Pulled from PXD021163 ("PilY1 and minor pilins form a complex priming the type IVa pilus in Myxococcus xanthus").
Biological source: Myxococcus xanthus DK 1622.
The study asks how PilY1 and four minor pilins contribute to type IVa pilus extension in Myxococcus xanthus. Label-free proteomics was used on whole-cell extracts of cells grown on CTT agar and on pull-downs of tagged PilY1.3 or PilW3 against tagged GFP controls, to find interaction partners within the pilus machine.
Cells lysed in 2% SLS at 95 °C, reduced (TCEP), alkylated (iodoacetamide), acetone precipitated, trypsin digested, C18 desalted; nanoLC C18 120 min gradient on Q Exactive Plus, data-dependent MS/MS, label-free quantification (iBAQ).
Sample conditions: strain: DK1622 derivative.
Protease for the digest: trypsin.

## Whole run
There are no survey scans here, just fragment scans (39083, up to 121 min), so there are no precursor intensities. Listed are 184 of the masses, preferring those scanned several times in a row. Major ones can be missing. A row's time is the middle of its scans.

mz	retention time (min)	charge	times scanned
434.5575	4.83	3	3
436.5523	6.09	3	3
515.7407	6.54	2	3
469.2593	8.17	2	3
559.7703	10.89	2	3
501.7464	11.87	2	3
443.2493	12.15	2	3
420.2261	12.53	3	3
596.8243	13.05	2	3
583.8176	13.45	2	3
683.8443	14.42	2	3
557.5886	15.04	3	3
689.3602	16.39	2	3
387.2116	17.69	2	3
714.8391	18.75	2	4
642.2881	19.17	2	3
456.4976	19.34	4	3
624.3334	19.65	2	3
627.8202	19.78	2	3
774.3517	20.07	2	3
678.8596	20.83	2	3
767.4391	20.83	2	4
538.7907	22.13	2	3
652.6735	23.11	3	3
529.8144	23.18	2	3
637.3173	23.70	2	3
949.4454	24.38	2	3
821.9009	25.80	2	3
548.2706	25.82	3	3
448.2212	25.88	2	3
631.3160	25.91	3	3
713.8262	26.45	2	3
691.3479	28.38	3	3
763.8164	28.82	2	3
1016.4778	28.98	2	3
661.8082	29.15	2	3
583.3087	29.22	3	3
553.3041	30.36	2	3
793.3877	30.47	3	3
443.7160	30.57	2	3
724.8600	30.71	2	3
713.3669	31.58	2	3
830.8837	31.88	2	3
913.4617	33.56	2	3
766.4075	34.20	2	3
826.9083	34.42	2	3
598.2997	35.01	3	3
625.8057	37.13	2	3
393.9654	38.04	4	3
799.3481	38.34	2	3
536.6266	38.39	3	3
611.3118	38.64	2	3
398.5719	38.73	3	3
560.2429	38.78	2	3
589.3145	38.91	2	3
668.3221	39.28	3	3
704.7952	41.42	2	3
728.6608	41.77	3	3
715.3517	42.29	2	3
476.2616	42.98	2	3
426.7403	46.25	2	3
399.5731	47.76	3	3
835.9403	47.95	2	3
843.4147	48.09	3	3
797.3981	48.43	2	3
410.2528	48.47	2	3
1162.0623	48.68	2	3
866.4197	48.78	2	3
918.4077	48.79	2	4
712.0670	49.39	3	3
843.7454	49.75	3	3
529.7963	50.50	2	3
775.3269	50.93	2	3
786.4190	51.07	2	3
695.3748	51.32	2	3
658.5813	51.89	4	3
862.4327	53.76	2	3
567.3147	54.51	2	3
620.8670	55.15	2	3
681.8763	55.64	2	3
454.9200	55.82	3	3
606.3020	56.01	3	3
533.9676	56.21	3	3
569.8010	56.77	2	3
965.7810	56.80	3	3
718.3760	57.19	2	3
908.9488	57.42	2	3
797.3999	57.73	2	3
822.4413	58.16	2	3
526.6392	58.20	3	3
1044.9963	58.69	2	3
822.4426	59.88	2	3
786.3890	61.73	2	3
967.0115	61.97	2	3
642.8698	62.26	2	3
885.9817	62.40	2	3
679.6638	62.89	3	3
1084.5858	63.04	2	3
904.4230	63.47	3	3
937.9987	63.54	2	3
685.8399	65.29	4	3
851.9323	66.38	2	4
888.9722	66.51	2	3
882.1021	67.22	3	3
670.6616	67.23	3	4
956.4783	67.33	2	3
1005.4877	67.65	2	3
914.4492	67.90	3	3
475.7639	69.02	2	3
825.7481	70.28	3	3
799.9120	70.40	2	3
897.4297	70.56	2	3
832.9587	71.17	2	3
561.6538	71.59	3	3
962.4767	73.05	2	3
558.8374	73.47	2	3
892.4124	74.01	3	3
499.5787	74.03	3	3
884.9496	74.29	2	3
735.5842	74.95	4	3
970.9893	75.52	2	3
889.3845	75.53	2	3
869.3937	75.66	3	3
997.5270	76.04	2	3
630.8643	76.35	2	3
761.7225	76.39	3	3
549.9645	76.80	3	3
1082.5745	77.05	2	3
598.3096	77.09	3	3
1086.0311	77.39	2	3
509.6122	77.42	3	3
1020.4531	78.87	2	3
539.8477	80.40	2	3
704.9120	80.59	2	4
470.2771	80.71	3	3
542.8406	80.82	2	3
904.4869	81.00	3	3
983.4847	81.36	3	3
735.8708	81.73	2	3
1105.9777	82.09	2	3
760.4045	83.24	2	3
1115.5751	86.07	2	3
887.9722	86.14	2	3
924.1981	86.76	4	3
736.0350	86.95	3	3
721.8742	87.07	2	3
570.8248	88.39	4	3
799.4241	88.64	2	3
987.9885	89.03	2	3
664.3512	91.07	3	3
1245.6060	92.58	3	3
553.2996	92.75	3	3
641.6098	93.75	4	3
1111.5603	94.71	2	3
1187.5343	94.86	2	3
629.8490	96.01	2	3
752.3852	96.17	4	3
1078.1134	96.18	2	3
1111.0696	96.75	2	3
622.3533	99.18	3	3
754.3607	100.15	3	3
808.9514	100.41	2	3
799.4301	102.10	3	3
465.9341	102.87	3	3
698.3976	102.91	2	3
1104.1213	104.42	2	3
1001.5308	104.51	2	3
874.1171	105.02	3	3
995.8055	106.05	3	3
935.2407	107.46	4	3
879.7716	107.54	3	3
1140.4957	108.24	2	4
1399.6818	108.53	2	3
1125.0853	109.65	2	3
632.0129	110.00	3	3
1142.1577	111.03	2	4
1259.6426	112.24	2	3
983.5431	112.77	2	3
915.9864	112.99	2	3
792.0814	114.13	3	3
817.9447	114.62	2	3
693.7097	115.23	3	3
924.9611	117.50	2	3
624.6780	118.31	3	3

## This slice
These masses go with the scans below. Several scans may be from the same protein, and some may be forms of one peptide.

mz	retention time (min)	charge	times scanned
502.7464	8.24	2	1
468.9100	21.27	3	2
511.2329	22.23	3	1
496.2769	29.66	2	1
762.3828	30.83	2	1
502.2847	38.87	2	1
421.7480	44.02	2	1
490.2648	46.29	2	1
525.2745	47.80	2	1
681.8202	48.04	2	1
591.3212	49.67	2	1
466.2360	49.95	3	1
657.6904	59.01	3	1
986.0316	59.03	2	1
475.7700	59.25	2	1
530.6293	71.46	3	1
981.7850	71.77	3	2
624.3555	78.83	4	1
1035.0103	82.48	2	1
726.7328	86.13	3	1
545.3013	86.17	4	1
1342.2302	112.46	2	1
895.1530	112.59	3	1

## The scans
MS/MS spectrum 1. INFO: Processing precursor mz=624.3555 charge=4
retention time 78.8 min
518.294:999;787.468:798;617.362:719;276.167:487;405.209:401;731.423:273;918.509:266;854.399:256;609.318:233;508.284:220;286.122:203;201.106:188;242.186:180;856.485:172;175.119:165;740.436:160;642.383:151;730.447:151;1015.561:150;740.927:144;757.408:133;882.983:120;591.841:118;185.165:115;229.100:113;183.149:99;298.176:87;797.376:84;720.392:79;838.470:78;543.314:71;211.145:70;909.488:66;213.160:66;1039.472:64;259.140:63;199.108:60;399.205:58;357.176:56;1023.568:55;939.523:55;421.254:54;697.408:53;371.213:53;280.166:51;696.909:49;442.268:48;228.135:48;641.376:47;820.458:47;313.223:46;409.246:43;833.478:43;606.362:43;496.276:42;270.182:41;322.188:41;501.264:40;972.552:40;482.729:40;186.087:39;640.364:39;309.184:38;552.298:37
Best hit: LKAETVDVKPTPLSPMGLVLETR
Conf.: 99%
Alternative assignments: none
Explained peaks:
175.119	y1
183.149	internal PL-CO
185.165	internal LV-CO
199.108	internal PT
201.106	internal PM-CO
211.145	internal PL
213.160	internal LV
229.100	internal PM
242.186	b2
259.140	y2-NH3
270.182	internal GLV
276.167	y2
280.166	internal PLS-H2O
286.122	internal PMG
298.176	internal PLS
309.184	y5²⁺
313.223	b3
399.205	internal PMGL
405.209	y3
409.246	internal PTPL
442.268	b4
496.276	internal PTPLS
501.264	y4-NH3
508.284	y9²⁺
518.294	y4
543.314	b5
591.841	b11²⁺
617.362	y5
640.364	b12²⁺
642.383	b6
696.909	b13²⁺
697.408	b20³⁺
730.447	y6
731.423	b14-H2O²⁺
757.408	b7
787.468	y7
838.470	b8-H2O
856.485	b8
882.983	b17²⁺
918.509	y8
939.523	b18²⁺
1015.561	y9

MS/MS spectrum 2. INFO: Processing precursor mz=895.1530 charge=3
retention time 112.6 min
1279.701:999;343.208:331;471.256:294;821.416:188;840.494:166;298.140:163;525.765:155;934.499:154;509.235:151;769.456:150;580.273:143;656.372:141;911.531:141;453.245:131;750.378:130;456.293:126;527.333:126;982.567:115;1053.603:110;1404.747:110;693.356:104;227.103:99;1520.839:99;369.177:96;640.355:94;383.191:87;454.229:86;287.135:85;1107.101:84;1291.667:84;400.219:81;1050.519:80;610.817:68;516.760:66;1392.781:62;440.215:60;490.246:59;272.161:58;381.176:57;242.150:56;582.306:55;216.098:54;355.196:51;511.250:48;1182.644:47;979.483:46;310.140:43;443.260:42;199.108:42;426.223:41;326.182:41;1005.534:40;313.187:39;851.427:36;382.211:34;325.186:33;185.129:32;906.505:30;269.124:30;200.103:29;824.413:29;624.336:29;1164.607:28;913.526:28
Best hit: QSALAPPDAQALGALPEAAAALEALPAR
Conf.: 99%
Alternative assignments: none
Explained peaks:
185.129	internal AL
199.108	internal PE-CO
200.103	internal AQ
216.098	b2
227.103	internal PE
242.150	internal ALG
269.124	b3-H2O
272.161	internal SAL
287.135	b3
298.140	internal PEA
310.140	internal PPD
313.187	internal QAL
326.182	y3-NH3
343.208	y3
369.177	internal PEAA
381.176	internal APPD
382.211	b4-H2O
383.191	b4-NH3
400.219	b4
440.215	internal PEAAA
443.260	a5
453.245	b5-H2O
454.229	b5-NH3
456.293	y4
471.256	b5
509.235	internal PPDAQ
511.250	internal PEAAAA
527.333	y5
580.273	internal PPDAQA
640.355	y13²⁺
656.372	y6
769.456	y7
840.494	y8
851.427	b9
911.531	y9
979.483	b10
982.567	y10
1050.519	b11
1053.603	y11
1107.101	y23²⁺
1182.644	y12
1279.701	y13
1291.667	b14
1392.781	y14
1404.747	b15
1520.839	y16

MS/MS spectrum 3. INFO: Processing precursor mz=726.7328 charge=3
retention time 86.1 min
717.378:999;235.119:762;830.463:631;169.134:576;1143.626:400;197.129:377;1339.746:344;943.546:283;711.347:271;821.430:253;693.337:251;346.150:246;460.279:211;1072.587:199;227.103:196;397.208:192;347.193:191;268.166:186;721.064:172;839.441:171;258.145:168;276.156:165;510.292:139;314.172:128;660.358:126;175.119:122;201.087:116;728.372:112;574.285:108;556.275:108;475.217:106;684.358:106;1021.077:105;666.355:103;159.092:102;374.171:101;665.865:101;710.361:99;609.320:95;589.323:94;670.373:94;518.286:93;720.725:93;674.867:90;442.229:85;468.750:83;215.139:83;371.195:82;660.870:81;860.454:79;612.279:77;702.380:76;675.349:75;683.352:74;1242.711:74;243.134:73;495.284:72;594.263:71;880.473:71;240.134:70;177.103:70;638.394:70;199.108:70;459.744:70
Best hit: HPEFTVKPVAELLGAELAEK
Conf.: 99%
Alternative assignments: none
Explained peaks:
169.134	internal PV-CO
197.129	internal PV
199.108	internal PE-CO
201.087	internal AE
215.139	internal EL-CO
227.103	internal PE
235.119	b2
243.134	internal EL
258.145	y2-H2O
268.166	internal PVA
276.156	y2
314.172	internal AEL
346.150	b3-H2O
347.193	y3
371.195	internal LGAE
374.171	internal PEF
397.208	internal PVAE
459.744	b8-H2O²⁺
460.279	y4
468.750	b8²⁺
475.217	internal PEFT
510.292	internal PVAEL
518.286	b9²⁺
574.285	internal PEFTV
589.323	y5
594.263	b5-H2O
609.320	b11-H2O²⁺
612.279	b5
660.358	y6
665.865	b12-H2O²⁺
666.355	b12-NH3²⁺
670.373	y13²⁺
674.867	b12²⁺
683.352	a6
693.337	b6-H2O
702.380	internal PEFTVK
711.347	b6
717.378	y7
720.725	precursor-H2O³⁺
721.064	precursor-NH3³⁺
821.430	b7-H2O
830.463	y8
839.441	b7
943.546	y9
1072.587	y10
1143.626	y11
1339.746	y13

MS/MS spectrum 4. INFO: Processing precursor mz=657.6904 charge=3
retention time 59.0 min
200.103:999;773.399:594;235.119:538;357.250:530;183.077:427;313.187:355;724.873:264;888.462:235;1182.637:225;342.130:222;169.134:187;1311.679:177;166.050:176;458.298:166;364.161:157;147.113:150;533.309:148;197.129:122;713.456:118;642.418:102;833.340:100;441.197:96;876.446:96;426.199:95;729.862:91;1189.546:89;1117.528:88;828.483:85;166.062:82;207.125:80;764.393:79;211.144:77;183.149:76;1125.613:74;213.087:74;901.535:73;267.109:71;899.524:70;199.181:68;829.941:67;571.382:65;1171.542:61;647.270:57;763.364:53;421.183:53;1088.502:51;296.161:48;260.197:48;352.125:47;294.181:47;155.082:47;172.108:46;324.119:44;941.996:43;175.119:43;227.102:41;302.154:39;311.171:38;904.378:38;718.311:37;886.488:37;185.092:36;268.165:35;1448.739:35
Best hit: AQLIPHEGPEADAALTPLK
Conf.: 99%
Alternative assignments: none
Explained peaks:
147.113	y1
155.082	internal GP
172.108	a2
183.077	b2-NH3
183.149	internal IP-CO
200.103	b2
207.125	internal PH-CO
211.144	internal IP
227.102	internal PE
235.119	internal PH
260.197	y2
267.109	internal HE
296.161	b3-NH3
313.187	b3
357.250	y3
364.161	internal PHE
421.183	internal PHEG
458.298	y4
571.382	y5
642.418	y6
713.456	y7
724.873	y14²⁺
764.393	y15-H2O²⁺
773.399	y15²⁺
828.483	y8
829.941	y16²⁺
886.488	y17²⁺
899.524	y9
941.996	y18-NH3²⁺
1125.613	y11
1182.637	y12
1311.679	y13
1448.739	y14

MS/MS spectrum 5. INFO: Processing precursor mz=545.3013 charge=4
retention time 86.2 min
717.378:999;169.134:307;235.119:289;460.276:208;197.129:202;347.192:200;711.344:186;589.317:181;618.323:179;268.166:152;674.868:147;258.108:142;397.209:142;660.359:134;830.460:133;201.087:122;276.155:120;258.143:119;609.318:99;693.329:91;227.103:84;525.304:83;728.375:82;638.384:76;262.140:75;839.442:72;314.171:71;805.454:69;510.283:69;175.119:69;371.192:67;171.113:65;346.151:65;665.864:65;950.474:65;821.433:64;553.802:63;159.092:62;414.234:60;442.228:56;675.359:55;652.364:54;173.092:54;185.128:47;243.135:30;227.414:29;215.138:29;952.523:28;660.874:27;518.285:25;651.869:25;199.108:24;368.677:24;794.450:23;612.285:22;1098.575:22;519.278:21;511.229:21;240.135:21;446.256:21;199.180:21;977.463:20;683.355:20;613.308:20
The same neutral mass as scan 3, in a different charge state and at about the same time. Recurring here: that scan's b12²⁺, y2, y3, y4, y5, y6, y7 and y8.
Best hit: HPEFTVKPVAELLGAELAEK
Conf.: 99%
Alternative assignments: none
Explained peaks:
169.134	internal PV-CO
171.113	internal VA
173.092	internal AE-CO
185.128	internal LA
197.129	internal PV
199.108	internal PE-CO
201.087	internal AE
215.138	internal EL-CO
227.103	internal PE
235.119	b2
243.135	internal EL
258.108	internal GAE
258.143	y2-H2O
268.166	internal PVA
276.155	y2
314.171	internal AEL
346.151	b3-H2O
347.192	y3
371.192	internal LGAE
397.209	internal PVAE
460.276	y4
511.229	b4
518.285	b9²⁺
553.802	b10²⁺
589.317	y5
609.318	b11-H2O²⁺
612.285	b5
618.323	b11²⁺
660.359	y6
665.864	b12-H2O²⁺
674.868	b12²⁺
683.355	a6
693.329	b6-H2O
711.344	b6
717.378	y7
821.433	b7-H2O
830.460	y8
839.442	b7

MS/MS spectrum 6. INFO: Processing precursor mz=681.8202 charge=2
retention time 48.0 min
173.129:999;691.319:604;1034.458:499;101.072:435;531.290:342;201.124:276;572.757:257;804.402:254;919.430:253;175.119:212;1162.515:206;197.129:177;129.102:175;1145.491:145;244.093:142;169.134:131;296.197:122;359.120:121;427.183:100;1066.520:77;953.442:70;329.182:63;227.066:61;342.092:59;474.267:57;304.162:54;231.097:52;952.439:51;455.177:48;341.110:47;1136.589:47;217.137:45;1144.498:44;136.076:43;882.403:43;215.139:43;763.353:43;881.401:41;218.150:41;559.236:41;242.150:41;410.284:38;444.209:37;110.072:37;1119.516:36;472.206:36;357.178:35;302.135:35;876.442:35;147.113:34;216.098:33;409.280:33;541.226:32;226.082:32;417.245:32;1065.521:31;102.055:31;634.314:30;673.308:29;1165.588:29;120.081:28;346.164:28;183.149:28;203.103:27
Best hit: SLQDDIC(cam)GGLER
Conf.: 99%
Alternative assignments: none
Explained peaks:
101.072	imm Q
102.055	imm E
173.129	a2
175.119	y1
201.124	b2
216.098	internal QD-CO
242.150	internal LQ
244.093	internal QD
304.162	y2
329.182	b3
346.164	y6²⁺
357.178	internal LQD
359.120	internal QDD
417.245	y3
427.183	b4-NH3
444.209	b4
472.206	internal LQDD
474.267	y4
531.290	y5
541.226	b5-H2O
559.236	b5
572.757	y10-H2O²⁺
673.308	precursor-NH3²⁺
691.319	y6
804.402	y7
919.430	y8
1034.458	y9
1144.498	y10-H2O
1145.491	y10-NH3
1162.515	y10

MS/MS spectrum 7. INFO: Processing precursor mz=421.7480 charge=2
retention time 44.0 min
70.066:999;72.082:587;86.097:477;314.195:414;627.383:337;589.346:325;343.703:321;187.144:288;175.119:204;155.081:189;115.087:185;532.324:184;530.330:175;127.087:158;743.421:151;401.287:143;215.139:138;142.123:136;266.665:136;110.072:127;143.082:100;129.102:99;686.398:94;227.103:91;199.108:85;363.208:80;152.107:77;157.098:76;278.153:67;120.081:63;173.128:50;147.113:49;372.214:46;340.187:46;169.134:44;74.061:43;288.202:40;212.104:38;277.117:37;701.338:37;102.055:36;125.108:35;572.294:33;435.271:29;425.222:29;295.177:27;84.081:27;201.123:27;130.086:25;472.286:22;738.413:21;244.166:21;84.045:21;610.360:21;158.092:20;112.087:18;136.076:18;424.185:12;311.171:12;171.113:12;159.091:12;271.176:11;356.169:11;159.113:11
Best hit: VGPGPFLR
Conf.: 99%
Alternative assignments: none
Explained peaks:
70.066	imm P
72.082	imm V
86.097	imm L/I
112.087	imm R-NH3
120.081	imm F
127.087	internal GP-CO
129.102	a2
155.081	internal GP
157.098	b2
158.092	y1-NH3
175.119	y1
212.104	internal GPG
266.665	y4²⁺
271.176	y2-NH3
288.202	y2
295.177	y5²⁺
311.171	b4
343.703	y6²⁺
372.214	y7²⁺
435.271	y3
532.324	y4
589.346	y5
686.398	y6
743.421	y7

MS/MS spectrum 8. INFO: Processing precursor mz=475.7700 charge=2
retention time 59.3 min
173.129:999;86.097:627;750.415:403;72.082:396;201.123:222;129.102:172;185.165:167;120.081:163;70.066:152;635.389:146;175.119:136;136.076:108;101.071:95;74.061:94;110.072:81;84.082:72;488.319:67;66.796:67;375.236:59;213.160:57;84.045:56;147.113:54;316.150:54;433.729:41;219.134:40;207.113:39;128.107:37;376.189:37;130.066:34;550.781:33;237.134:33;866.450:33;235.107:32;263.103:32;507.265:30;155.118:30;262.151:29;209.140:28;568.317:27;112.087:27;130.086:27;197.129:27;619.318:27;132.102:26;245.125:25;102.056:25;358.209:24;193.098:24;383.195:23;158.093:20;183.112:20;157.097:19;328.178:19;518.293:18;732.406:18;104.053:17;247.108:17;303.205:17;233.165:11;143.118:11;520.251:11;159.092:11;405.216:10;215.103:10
Best hit: TVDFLLSR
Conf.: 99%
Alternative assignments: none
Explained peaks:
72.082	imm V
74.061	a1
86.097	imm L/I
112.087	imm R-NH3
120.081	imm F
158.093	y1-NH3
173.129	a2
175.119	y1
183.112	b2-H2O
201.123	b2
215.103	internal VD
235.107	internal DF-CO
245.125	y2-NH3
262.151	y2
263.103	internal DF
316.150	b3
358.209	y3-NH3
375.236	y3
376.189	internal DFL
488.319	y4
635.389	y5
732.406	y6-H2O
750.415	y6

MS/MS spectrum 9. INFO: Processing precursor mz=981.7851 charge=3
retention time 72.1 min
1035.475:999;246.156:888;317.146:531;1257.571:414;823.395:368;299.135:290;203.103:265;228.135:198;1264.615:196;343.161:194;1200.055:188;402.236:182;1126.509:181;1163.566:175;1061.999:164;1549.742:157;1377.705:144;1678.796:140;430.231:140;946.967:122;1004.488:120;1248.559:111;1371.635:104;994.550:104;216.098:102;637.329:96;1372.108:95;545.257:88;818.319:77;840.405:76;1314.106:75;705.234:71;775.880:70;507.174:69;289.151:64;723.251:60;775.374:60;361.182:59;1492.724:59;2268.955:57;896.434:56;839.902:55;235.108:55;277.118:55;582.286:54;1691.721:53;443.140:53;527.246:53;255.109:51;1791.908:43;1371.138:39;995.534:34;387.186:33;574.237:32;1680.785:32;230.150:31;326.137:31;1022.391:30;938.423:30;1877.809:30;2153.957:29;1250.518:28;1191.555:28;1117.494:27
Best hit: TTNIDFEDDTIEGDLTKPDGEYIDAR
Conf.: 99%
Alternative assignments: none
Explained peaks:
203.103	b2
216.098	internal TN
228.135	internal NI
230.150	internal TK
246.156	y2
277.118	internal FE
289.151	a3
299.135	b3-H2O
317.146	b3
343.161	internal NID
361.182	y3
387.186	internal GDLT
402.236	a4
430.231	b4
507.174	internal DFED
527.246	b5-H2O
545.257	b5
582.286	y10²⁺
637.329	y5
775.374	y14²⁺
775.880	y14²⁺ 13C
823.395	y7
839.902	y15²⁺
840.405	y15²⁺ 13C
896.434	y16²⁺
938.423	y8
946.967	y17²⁺
1004.488	y18²⁺
1035.475	y9
1061.999	y19²⁺
1117.494	y20-H2O²⁺
1126.509	y20²⁺
1163.566	y10
1191.555	y21-NH3²⁺
1200.055	y21²⁺
1248.559	y22-H2O²⁺
1257.571	y22²⁺
1264.615	y11
1314.106	y23²⁺
1371.138	y24²⁺
1371.635	y24²⁺ 13C
1377.705	y12
1492.724	y13
1549.742	y14
1678.796	y15
1791.908	y16

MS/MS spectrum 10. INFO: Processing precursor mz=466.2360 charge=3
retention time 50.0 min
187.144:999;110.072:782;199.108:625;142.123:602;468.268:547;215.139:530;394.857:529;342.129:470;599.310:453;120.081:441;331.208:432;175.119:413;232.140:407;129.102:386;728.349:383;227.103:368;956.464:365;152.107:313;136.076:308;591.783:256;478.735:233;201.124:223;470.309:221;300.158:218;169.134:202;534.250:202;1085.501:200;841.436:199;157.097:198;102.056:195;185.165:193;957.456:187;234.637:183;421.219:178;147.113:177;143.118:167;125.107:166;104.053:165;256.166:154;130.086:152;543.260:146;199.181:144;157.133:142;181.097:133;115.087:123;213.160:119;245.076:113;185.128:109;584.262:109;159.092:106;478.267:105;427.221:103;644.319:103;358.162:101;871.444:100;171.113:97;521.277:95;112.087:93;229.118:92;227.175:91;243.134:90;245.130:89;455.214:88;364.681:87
Best hit: LTPEDLEMHVGR
Conf.: 99%
Alternative assignments: none
Explained peaks:
102.056	imm E
104.053	imm M
110.072	imm H
112.087	imm R-NH3
129.102	internal VG-CO
157.097	internal VG
171.113	internal TP-CO
175.119	y1
181.097	internal TP-H2O
187.144	a2
199.108	internal TP
201.124	internal DL-CO
215.139	b2
227.103	internal PE
229.118	internal DL
232.140	y2
234.637	y4²⁺
243.134	internal LE
245.076	internal ED
300.158	y5²⁺
331.208	y3
342.129	internal PED
358.162	internal EDL
364.681	y6²⁺
394.857	y10³⁺
421.219	y7²⁺
455.214	internal PEDL
468.268	y4
478.735	y8²⁺
534.250	y9-H2O²⁺
543.260	y9²⁺
591.783	y10²⁺
599.310	y5
728.349	y6
841.436	y7
956.464	y8
1085.501	y9

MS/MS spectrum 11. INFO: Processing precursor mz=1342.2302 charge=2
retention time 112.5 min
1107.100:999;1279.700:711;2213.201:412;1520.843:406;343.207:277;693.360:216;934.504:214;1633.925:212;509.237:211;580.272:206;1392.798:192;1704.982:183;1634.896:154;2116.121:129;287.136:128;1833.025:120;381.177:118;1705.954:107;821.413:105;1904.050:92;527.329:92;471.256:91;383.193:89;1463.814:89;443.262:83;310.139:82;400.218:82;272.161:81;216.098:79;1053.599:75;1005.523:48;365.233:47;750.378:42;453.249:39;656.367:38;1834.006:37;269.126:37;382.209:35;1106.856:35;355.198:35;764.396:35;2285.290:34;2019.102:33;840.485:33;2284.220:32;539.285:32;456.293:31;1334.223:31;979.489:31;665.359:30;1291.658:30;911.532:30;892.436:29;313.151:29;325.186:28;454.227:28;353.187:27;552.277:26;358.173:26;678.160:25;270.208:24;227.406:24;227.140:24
Same neutral mass as scan 2, at another charge and at about the same time. Shared peaks include scan 2's y6, y8, y9, y11, y13, y14, y16 and y23²⁺.
Best hit: QSALAPPDAQALGALPEAAAALEALPAR
Conf.: 99%
Alternative assignments: none
Explained peaks:
216.098	b2
269.126	b3-H2O
272.161	internal SAL
287.136	b3
310.139	internal PPD
343.207	y3
381.177	internal APPD
382.209	b4-H2O
383.193	b4-NH3
400.218	b4
443.262	a5
453.249	b5-H2O
454.227	b5-NH3
456.293	y4
471.256	b5
509.237	internal PPDAQ
527.329	y5
580.272	internal PPDAQA
656.367	y6
665.359	b7
840.485	y8
911.532	y9
979.489	b10
1053.599	y11
1107.100	y23²⁺
1279.700	y13
1291.658	b14
1392.798	y14
1463.814	y15
1520.843	y16
1633.925	y17
1704.982	y18
1833.025	y19
1904.050	y20
2019.102	y21
2116.121	y22
2213.201	y23
2284.220	y24

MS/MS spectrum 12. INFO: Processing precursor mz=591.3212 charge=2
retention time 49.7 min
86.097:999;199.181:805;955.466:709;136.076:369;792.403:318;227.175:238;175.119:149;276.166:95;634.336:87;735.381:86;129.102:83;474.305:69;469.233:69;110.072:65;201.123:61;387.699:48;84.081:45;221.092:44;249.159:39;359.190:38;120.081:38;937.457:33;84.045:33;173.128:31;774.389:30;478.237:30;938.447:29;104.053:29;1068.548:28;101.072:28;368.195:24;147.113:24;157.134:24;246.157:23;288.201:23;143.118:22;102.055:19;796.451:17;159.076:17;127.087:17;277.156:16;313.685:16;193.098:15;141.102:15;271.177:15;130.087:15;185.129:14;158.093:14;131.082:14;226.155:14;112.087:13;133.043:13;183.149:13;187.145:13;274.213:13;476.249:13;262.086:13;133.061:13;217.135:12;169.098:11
Best hit: LIYGTC(cam)SVLR
Conf.: 99%
Alternative assignments: none
Explained peaks:
86.097	imm L/I
112.087	imm R-NH3
131.082	internal GT-CO
133.043	imm C(cam)
136.076	imm Y
158.093	y1-NH3
159.076	internal GT
175.119	y1
193.098	internal YG-CO
199.181	a2
221.092	internal YG
227.175	b2
249.159	internal IY-CO
262.086	internal TC(cam)
271.177	y2-NH3
277.156	internal IY
288.201	y2
359.190	y6-H2O²⁺
368.195	y6²⁺
387.699	y7-H2O²⁺
469.233	y8-H2O²⁺
474.305	y4
478.237	y8²⁺
634.336	y5
735.381	y6
774.389	y7-H2O
792.403	y7
937.457	y8-H2O
938.447	y8-NH3
955.466	y8
1068.548	y9

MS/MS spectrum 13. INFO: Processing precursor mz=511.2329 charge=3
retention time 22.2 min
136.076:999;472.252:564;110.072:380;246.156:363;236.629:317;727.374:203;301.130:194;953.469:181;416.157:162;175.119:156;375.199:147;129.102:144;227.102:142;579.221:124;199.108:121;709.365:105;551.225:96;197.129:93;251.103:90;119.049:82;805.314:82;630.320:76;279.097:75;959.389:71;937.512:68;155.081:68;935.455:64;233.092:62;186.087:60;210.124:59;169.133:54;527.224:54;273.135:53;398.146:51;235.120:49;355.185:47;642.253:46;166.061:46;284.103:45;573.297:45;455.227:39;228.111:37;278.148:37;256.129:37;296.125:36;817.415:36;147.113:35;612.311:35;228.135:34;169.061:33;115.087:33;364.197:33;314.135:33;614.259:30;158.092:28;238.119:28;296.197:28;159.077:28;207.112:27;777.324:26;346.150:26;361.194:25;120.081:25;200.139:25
Best hit: YDYHPEPGTPEAR
Conf.: 95%
Alternative assignments: none
Explained peaks:
110.072	imm H
136.076	imm Y
155.081	internal PG
158.092	y1-NH3
159.077	internal GT
175.119	y1
199.108	internal TP
227.102	internal PE
235.120	internal HP
236.629	y4²⁺
238.119	internal PGT-H2O
246.156	y2
251.103	a2
256.129	internal PGT
273.135	internal YH-CO
278.148	y5-H2O²⁺
279.097	b2
301.130	internal YH
355.185	y7-H2O²⁺
375.199	y3
416.157	internal DYH
455.227	y4-NH3
472.252	y4
527.224	internal YHPE
551.225	a4
573.297	y5
579.221	b4
612.311	y6-H2O
630.320	y6
709.365	y7-H2O
727.374	y7
777.324	a6
805.314	b6
935.455	y9-H2O
953.469	y9
959.389	b8

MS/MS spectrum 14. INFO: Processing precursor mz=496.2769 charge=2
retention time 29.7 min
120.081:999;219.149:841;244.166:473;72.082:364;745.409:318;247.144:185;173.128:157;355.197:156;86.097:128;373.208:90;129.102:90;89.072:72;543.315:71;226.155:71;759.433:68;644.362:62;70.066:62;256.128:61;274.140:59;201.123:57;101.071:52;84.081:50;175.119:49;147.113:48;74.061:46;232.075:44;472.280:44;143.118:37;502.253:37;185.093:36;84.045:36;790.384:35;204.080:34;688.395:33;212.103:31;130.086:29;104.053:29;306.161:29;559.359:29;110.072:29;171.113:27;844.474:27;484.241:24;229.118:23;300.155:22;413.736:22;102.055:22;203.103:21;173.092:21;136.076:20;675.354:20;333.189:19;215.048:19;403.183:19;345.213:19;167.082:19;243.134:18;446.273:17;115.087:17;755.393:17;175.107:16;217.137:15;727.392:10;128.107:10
Best hit: FVTTAVEPK
Conf.: 99%
Alternative assignments: none
Explained peaks:
70.066	imm P
72.082	imm V
74.061	imm T
84.045	imm E-H2O
84.081	imm K-NH3
102.055	imm E
120.081	imm F
129.102	y1-H2O
130.086	y1-NH3
143.118	internal AV-CO
147.113	y1
171.113	internal AV
173.092	internal TA
173.128	internal VT-CO
175.107	internal TT-CO
185.093	internal TT-H2O
201.123	internal VT
203.103	internal TT
219.149	a2
226.155	y2-H2O
229.118	internal VE
244.166	y2
247.144	b2
256.128	internal TTA-H2O
274.140	internal TTA
300.155	internal AVE
355.197	y3-H2O
373.208	y3
413.736	y8-H2O²⁺
472.280	y4
543.315	y5
644.362	y6
727.392	y7-H2O
745.409	y7
844.474	y8

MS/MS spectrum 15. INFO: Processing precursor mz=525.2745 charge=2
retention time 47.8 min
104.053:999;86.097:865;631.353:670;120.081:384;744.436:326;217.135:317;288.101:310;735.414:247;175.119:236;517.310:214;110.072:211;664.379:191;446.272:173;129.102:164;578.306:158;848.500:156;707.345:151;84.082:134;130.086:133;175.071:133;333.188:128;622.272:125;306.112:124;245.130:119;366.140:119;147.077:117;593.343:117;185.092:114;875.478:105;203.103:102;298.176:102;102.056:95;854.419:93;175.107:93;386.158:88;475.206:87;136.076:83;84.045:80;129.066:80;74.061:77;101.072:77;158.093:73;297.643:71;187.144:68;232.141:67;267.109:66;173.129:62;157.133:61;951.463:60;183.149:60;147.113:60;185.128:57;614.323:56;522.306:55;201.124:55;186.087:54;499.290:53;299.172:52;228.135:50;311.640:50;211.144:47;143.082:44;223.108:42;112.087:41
Best hit: SSMINALTGR
Conf.: 99%
Alternative assignments: none
Explained peaks:
74.061	imm T
86.097	imm L/I
104.053	imm M
112.087	imm R-NH3
147.077	a2
157.133	internal AL-CO
158.093	y1-NH3
175.071	b2
175.119	y1
185.128	internal AL
186.087	internal NA
217.135	internal MI-CO
228.135	internal IN
232.141	y2
245.130	internal MI
288.101	b3-H2O
299.172	internal INA
306.112	b3
333.188	y3
446.272	y4
517.310	y5
614.323	y6-NH3
631.353	y6
744.436	y7
875.478	y8

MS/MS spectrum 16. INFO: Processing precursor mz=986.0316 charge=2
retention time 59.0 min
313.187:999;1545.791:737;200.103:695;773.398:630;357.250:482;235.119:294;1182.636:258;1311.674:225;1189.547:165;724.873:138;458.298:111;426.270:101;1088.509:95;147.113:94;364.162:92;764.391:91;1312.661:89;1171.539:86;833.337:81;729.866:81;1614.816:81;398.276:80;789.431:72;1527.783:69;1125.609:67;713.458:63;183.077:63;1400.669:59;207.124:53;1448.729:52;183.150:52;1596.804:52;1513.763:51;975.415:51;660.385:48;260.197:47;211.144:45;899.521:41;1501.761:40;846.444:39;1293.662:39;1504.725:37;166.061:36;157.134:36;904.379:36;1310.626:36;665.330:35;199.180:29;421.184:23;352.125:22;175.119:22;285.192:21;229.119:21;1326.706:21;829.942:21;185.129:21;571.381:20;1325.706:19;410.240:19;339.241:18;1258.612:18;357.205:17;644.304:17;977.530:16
Same neutral mass as scan 4, at another charge and at about the same time. Recurring here: scan 4's y9, y11, y12, y13, y14, y14²⁺, y15²⁺ and y16²⁺.
Best hit: AQLIPHEGPEADAALTPLK
Conf.: 99%
Alternative assignments: none
Explained peaks:
147.113	y1
157.134	internal AL-CO
183.077	b2-NH3
183.150	internal IP-CO
185.129	internal AL
200.103	b2
207.124	internal PH-CO
211.144	internal IP
235.119	internal PH
260.197	y2
285.192	a3
313.187	b3
339.241	y3-H2O
357.250	y3
364.162	internal PHE
398.276	a4
421.184	internal PHEG
426.270	b4
458.298	y4
571.381	y5
660.385	b6
665.330	b13²⁺
713.458	y7
724.873	y14²⁺
764.391	y15-H2O²⁺
773.398	y15²⁺
789.431	b7
829.942	y16²⁺
846.444	b8
899.521	y9
1125.609	y11
1182.636	y12
1258.612	b12
1293.662	y13-H2O
1311.674	y13
1400.669	b14
1448.729	y14
1513.763	b15
1527.783	y15-H2O
1545.791	y15
1596.804	b16-H2O
1614.816	b16

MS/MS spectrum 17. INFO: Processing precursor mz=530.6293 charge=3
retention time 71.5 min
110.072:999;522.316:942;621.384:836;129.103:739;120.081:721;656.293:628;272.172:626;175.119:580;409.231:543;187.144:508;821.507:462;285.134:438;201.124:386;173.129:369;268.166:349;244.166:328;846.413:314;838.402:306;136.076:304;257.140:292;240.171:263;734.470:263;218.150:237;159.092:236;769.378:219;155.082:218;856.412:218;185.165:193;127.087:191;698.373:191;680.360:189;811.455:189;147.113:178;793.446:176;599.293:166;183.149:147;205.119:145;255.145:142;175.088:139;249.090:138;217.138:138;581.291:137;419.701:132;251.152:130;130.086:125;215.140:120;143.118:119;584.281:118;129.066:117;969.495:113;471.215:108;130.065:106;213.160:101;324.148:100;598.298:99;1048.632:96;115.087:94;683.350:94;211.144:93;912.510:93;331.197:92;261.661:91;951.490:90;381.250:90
Best hit: HFWAGGISLVLHPR
Conf.: 99%
Alternative assignments: none
Explained peaks:
110.072	imm H
120.081	imm F
129.066	internal AG
159.092	imm W
173.129	internal IS-CO
175.119	y1
185.165	internal LV-CO
201.124	internal IS
205.119	y3²⁺
213.160	internal LV
251.152	internal LH
255.145	y2-NH3
257.140	a2
261.661	y4²⁺
272.172	y2
285.134	b2
409.231	y3
419.701	b8-H2O²⁺
471.215	b3
522.316	y4
621.384	y5
656.293	b6
734.470	y6
769.378	b7
821.507	y7
838.402	b8-H2O
856.412	b8
951.490	b9-H2O
969.495	b9
1048.632	y10

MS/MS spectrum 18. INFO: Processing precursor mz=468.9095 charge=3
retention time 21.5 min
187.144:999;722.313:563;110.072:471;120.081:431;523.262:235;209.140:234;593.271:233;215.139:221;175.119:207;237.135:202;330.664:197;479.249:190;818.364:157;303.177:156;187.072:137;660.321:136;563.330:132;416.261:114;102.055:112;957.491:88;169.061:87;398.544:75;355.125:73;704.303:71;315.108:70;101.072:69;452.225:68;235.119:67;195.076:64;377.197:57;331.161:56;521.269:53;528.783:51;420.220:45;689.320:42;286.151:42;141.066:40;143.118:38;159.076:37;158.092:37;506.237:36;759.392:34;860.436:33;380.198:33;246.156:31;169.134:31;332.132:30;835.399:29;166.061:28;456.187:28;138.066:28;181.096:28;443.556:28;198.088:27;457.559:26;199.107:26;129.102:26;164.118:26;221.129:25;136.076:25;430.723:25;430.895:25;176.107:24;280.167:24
Best hit: NPHVPTVHANYR
Conf.: 99%
Alternative assignments: none
Explained peaks:
110.072	imm H
136.076	imm Y
158.092	y1-NH3
175.119	y1
195.076	b2-NH3
330.664	y5²⁺
332.132	b3-NH3
380.198	y6²⁺
398.544	y10³⁺
430.723	y7²⁺
430.895	y11³⁺
452.225	y3
479.249	y8²⁺
506.237	y4-NH3
523.262	y4
528.783	y9²⁺
660.321	y5
759.392	y6
860.436	y7
957.491	y8

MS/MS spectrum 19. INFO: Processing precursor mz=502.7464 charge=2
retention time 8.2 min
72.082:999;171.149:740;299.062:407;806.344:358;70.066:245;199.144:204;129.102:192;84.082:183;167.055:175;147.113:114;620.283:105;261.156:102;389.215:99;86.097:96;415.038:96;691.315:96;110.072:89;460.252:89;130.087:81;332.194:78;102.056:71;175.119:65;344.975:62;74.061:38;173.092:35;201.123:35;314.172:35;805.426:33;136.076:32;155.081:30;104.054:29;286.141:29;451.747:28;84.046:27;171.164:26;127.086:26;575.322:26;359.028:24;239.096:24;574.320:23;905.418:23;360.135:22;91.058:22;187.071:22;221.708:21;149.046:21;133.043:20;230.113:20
Best hit: VVDAC(cam)AGAGGK
Conf.: 99%
Alternative assignments: none
Explained peaks:
72.082	imm V
84.082	imm K-NH3
129.102	y1-H2O
130.087	y1-NH3
133.043	imm C(cam)
147.113	y1
171.149	a2
187.071	internal DA
199.144	b2
261.156	y3
286.141	internal VDA
314.172	b3
332.194	y4
360.135	internal AC(cam)AG
389.215	y5
460.252	y6
620.283	y7
691.315	y8
806.344	y9
905.418	y10

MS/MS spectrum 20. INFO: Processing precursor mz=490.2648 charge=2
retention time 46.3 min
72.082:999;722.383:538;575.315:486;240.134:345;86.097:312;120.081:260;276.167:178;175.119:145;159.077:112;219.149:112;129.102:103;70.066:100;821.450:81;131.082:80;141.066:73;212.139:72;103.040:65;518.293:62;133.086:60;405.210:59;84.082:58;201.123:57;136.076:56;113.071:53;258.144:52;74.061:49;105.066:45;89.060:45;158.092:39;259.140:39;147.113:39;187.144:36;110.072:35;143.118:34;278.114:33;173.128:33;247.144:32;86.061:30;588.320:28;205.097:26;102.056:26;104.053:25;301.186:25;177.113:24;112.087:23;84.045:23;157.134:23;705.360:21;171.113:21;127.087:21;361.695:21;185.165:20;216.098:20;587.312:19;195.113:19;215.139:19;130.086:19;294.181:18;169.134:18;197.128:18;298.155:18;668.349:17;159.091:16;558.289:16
Best hit: GTVFGLETR
Conf.: 99%
Alternative assignments: none
Explained peaks:
72.082	imm V
74.061	imm T
84.045	imm E-H2O
86.097	imm L/I
102.056	imm E
112.087	imm R-NH3
120.081	imm F
131.082	a2
141.066	b2-H2O
143.118	internal GL-CO
158.092	y1-NH3
159.077	b2
171.113	internal GL
173.128	internal TV-CO
175.119	y1
201.123	internal TV
205.097	internal FG
219.149	internal VF-CO
240.134	b3-H2O
247.144	internal VF
258.144	b3
259.140	y2-NH3
276.167	y2
361.695	y6²⁺
405.210	b4
518.293	y4
558.289	y5-NH3
575.315	b6
705.360	y6-NH3
722.383	y6
821.450	y7

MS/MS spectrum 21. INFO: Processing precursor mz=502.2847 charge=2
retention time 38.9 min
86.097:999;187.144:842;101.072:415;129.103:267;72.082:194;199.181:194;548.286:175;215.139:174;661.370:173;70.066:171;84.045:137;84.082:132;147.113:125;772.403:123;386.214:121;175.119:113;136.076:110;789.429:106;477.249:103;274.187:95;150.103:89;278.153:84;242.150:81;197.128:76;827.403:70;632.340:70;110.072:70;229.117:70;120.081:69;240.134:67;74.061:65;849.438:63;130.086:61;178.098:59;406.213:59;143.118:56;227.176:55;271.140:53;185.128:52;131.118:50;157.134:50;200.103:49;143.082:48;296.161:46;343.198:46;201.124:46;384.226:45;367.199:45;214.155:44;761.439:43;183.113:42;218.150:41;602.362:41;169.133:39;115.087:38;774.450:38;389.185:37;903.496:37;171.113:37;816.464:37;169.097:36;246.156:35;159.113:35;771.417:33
Best hit: TLQLAAQMK
Conf.: 99%
Alternative assignments: none
Explained peaks:
74.061	a1
84.045	imm Q-NH3
84.082	imm K-NH3
86.097	imm L/I
101.072	imm Q
115.087	internal AA-CO
129.103	y1-H2O
130.086	y1-NH3
143.082	internal AA
147.113	y1
157.134	internal LA-CO
185.128	internal LA
187.144	a2
197.128	b2-H2O
200.103	internal AQ
214.155	internal LQ-CO
215.139	b2
242.150	internal LQ
271.140	internal AAQ
278.153	y2
343.198	b3
384.226	internal QLAA
389.185	y3-NH3
406.213	y3
477.249	y4
548.286	y5
661.370	y6
772.403	y7-NH3
789.429	y7

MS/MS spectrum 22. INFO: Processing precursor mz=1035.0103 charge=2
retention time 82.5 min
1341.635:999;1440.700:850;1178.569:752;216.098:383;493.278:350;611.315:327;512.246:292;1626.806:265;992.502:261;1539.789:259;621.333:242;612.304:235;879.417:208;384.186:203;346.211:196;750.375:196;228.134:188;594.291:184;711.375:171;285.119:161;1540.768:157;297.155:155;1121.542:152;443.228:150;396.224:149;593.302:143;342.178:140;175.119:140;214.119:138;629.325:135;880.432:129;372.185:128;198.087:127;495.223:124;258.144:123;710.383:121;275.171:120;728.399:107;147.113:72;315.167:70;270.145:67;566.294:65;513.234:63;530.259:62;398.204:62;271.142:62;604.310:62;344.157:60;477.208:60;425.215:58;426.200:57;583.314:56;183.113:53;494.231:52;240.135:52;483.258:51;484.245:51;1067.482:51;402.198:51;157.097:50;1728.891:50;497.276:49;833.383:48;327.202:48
Best hit: AGVNTSVVYGELEEQFAQK
Conf.: 99%
Alternative assignments: none
Explained peaks:
147.113	y1
157.097	internal GV
198.087	internal NT-H2O
214.119	internal VN
216.098	internal NT
228.134	b3
258.144	y2-NH3
271.142	internal GVN
275.171	y2
297.155	internal VNT-H2O
315.167	internal VNT
342.178	b4
346.211	y3
372.185	internal GVNT
402.198	internal VNTS
425.215	b5-H2O
426.200	b5-NH3
443.228	b5
493.278	y4
512.246	b6-H2O
513.234	b6-NH3
530.259	b6
604.310	y5-NH3
611.315	b7-H2O
612.304	b7-NH3
621.333	y5
629.325	b7
710.383	b8-H2O
711.375	b8-NH3
728.399	b8
750.375	y6
879.417	y7
992.502	y8
1121.542	y9
1178.569	y10
1341.635	y11
1440.700	y12
1539.789	y13
1626.806	y14

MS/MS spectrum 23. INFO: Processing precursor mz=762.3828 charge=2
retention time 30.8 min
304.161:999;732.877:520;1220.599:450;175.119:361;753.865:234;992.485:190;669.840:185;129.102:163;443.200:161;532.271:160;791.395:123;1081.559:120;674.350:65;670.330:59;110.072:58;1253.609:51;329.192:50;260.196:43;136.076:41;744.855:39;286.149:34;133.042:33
Best hit: NRGDLHALDIDER
Conf.: 90%
Alternative assignments: none
Explained peaks:
110.072	imm H
175.119	y1
286.149	y2-H2O
304.161	y2
443.200	b4
532.271	y4
753.865	precursor-NH3²⁺
992.485	b9
1081.559	y9
1220.599	b11
1253.609	y11

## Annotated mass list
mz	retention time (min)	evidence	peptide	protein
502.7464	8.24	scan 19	VVDAC(cam)AGAGGK	Methyltransferase, RsmB/NOP family (Q1D976)
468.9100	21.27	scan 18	NPHVPTVHANYR	hemF
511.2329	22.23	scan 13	YDYHPEPGTPEAR	hemF
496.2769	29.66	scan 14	FVTTAVEPK	engB
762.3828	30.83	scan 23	NRGDLHALDIDER	Methyltransferase, RsmB/NOP family (Q1D976)
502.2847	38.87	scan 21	TLQLAAQMK	Methyltransferase, RsmB/NOP family (Q1D976)
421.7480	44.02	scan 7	VGPGPFLR	Methyltransferase, RsmB/NOP family (Q1D976)
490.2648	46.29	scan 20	GTVFGLETR	hemF
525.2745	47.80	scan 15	SSMINALTGR	engB
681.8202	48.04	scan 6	SLQDDIC(cam)GGLER	hemF
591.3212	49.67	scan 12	LIYGTC(cam)SVLR	Methyltransferase, RsmB/NOP family (Q1D976)
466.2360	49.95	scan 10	LTPEDLEMHVGR	Methyltransferase, RsmB/NOP family (Q1D976)
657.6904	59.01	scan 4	AQLIPHEGPEADAALTPLK	Methyltransferase, RsmB/NOP family (Q1D976)
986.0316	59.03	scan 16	AQLIPHEGPEADAALTPLK	Methyltransferase, RsmB/NOP family (Q1D976)
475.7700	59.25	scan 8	TVDFLLSR	Methyltransferase, RsmB/NOP family (Q1D976)
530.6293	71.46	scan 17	HFWAGGISLVLHPR	hemF
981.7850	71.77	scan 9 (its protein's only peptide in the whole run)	TTNIDFEDDTIEGDLTKPDGEYIDAR	Adventurous gliding motility protein CglF (Q1D2U7) (rests on one peptide)
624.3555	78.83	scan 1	LKAETVDVKPTPLSPMGLVLETR	Methyltransferase, RsmB/NOP family (Q1D976)
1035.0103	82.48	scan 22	AGVNTSVVYGELEEQFAQK	hemF
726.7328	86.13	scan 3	HPEFTVKPVAELLGAELAEK	Methyltransferase, RsmB/NOP family (Q1D976)
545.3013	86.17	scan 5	HPEFTVKPVAELLGAELAEK	Methyltransferase, RsmB/NOP family (Q1D976)
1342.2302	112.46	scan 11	QSALAPPDAQALGALPEAAAALEALPAR	Methyltransferase, RsmB/NOP family (Q1D976)
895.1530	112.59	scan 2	QSALAPPDAQALGALPEAAAALEALPAR	Methyltransferase, RsmB/NOP family (Q1D976)

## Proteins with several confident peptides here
- Scans 1, 2, 3, 4, 5, 7, 8, 10, 11, 12, 16, 19, 21 and 23: 11 peptides of Methyltransferase, RsmB/NOP family (MXAN_2578, Q1D976). These scans cover residues 94-101, 136-163, 219-241, 276-308, 327-345, 373-384, 402-411 and 425-452 of its 472 residues.
- Scans 6, 13, 17, 18, 20 and 22: 6 peptides of coproporphyrinogen oxidase (hemF, Q1CXJ4). These scans cover residues 19-30, 64-82, 89-114, 248-256 and 274-286 of its 301 residues.
- Scans 14 and 15: 2 peptides of Probable GTP-binding protein EngB (engB, Q1D7Z0). These scans cover residues 9-17 and 38-47 of its 206 residues.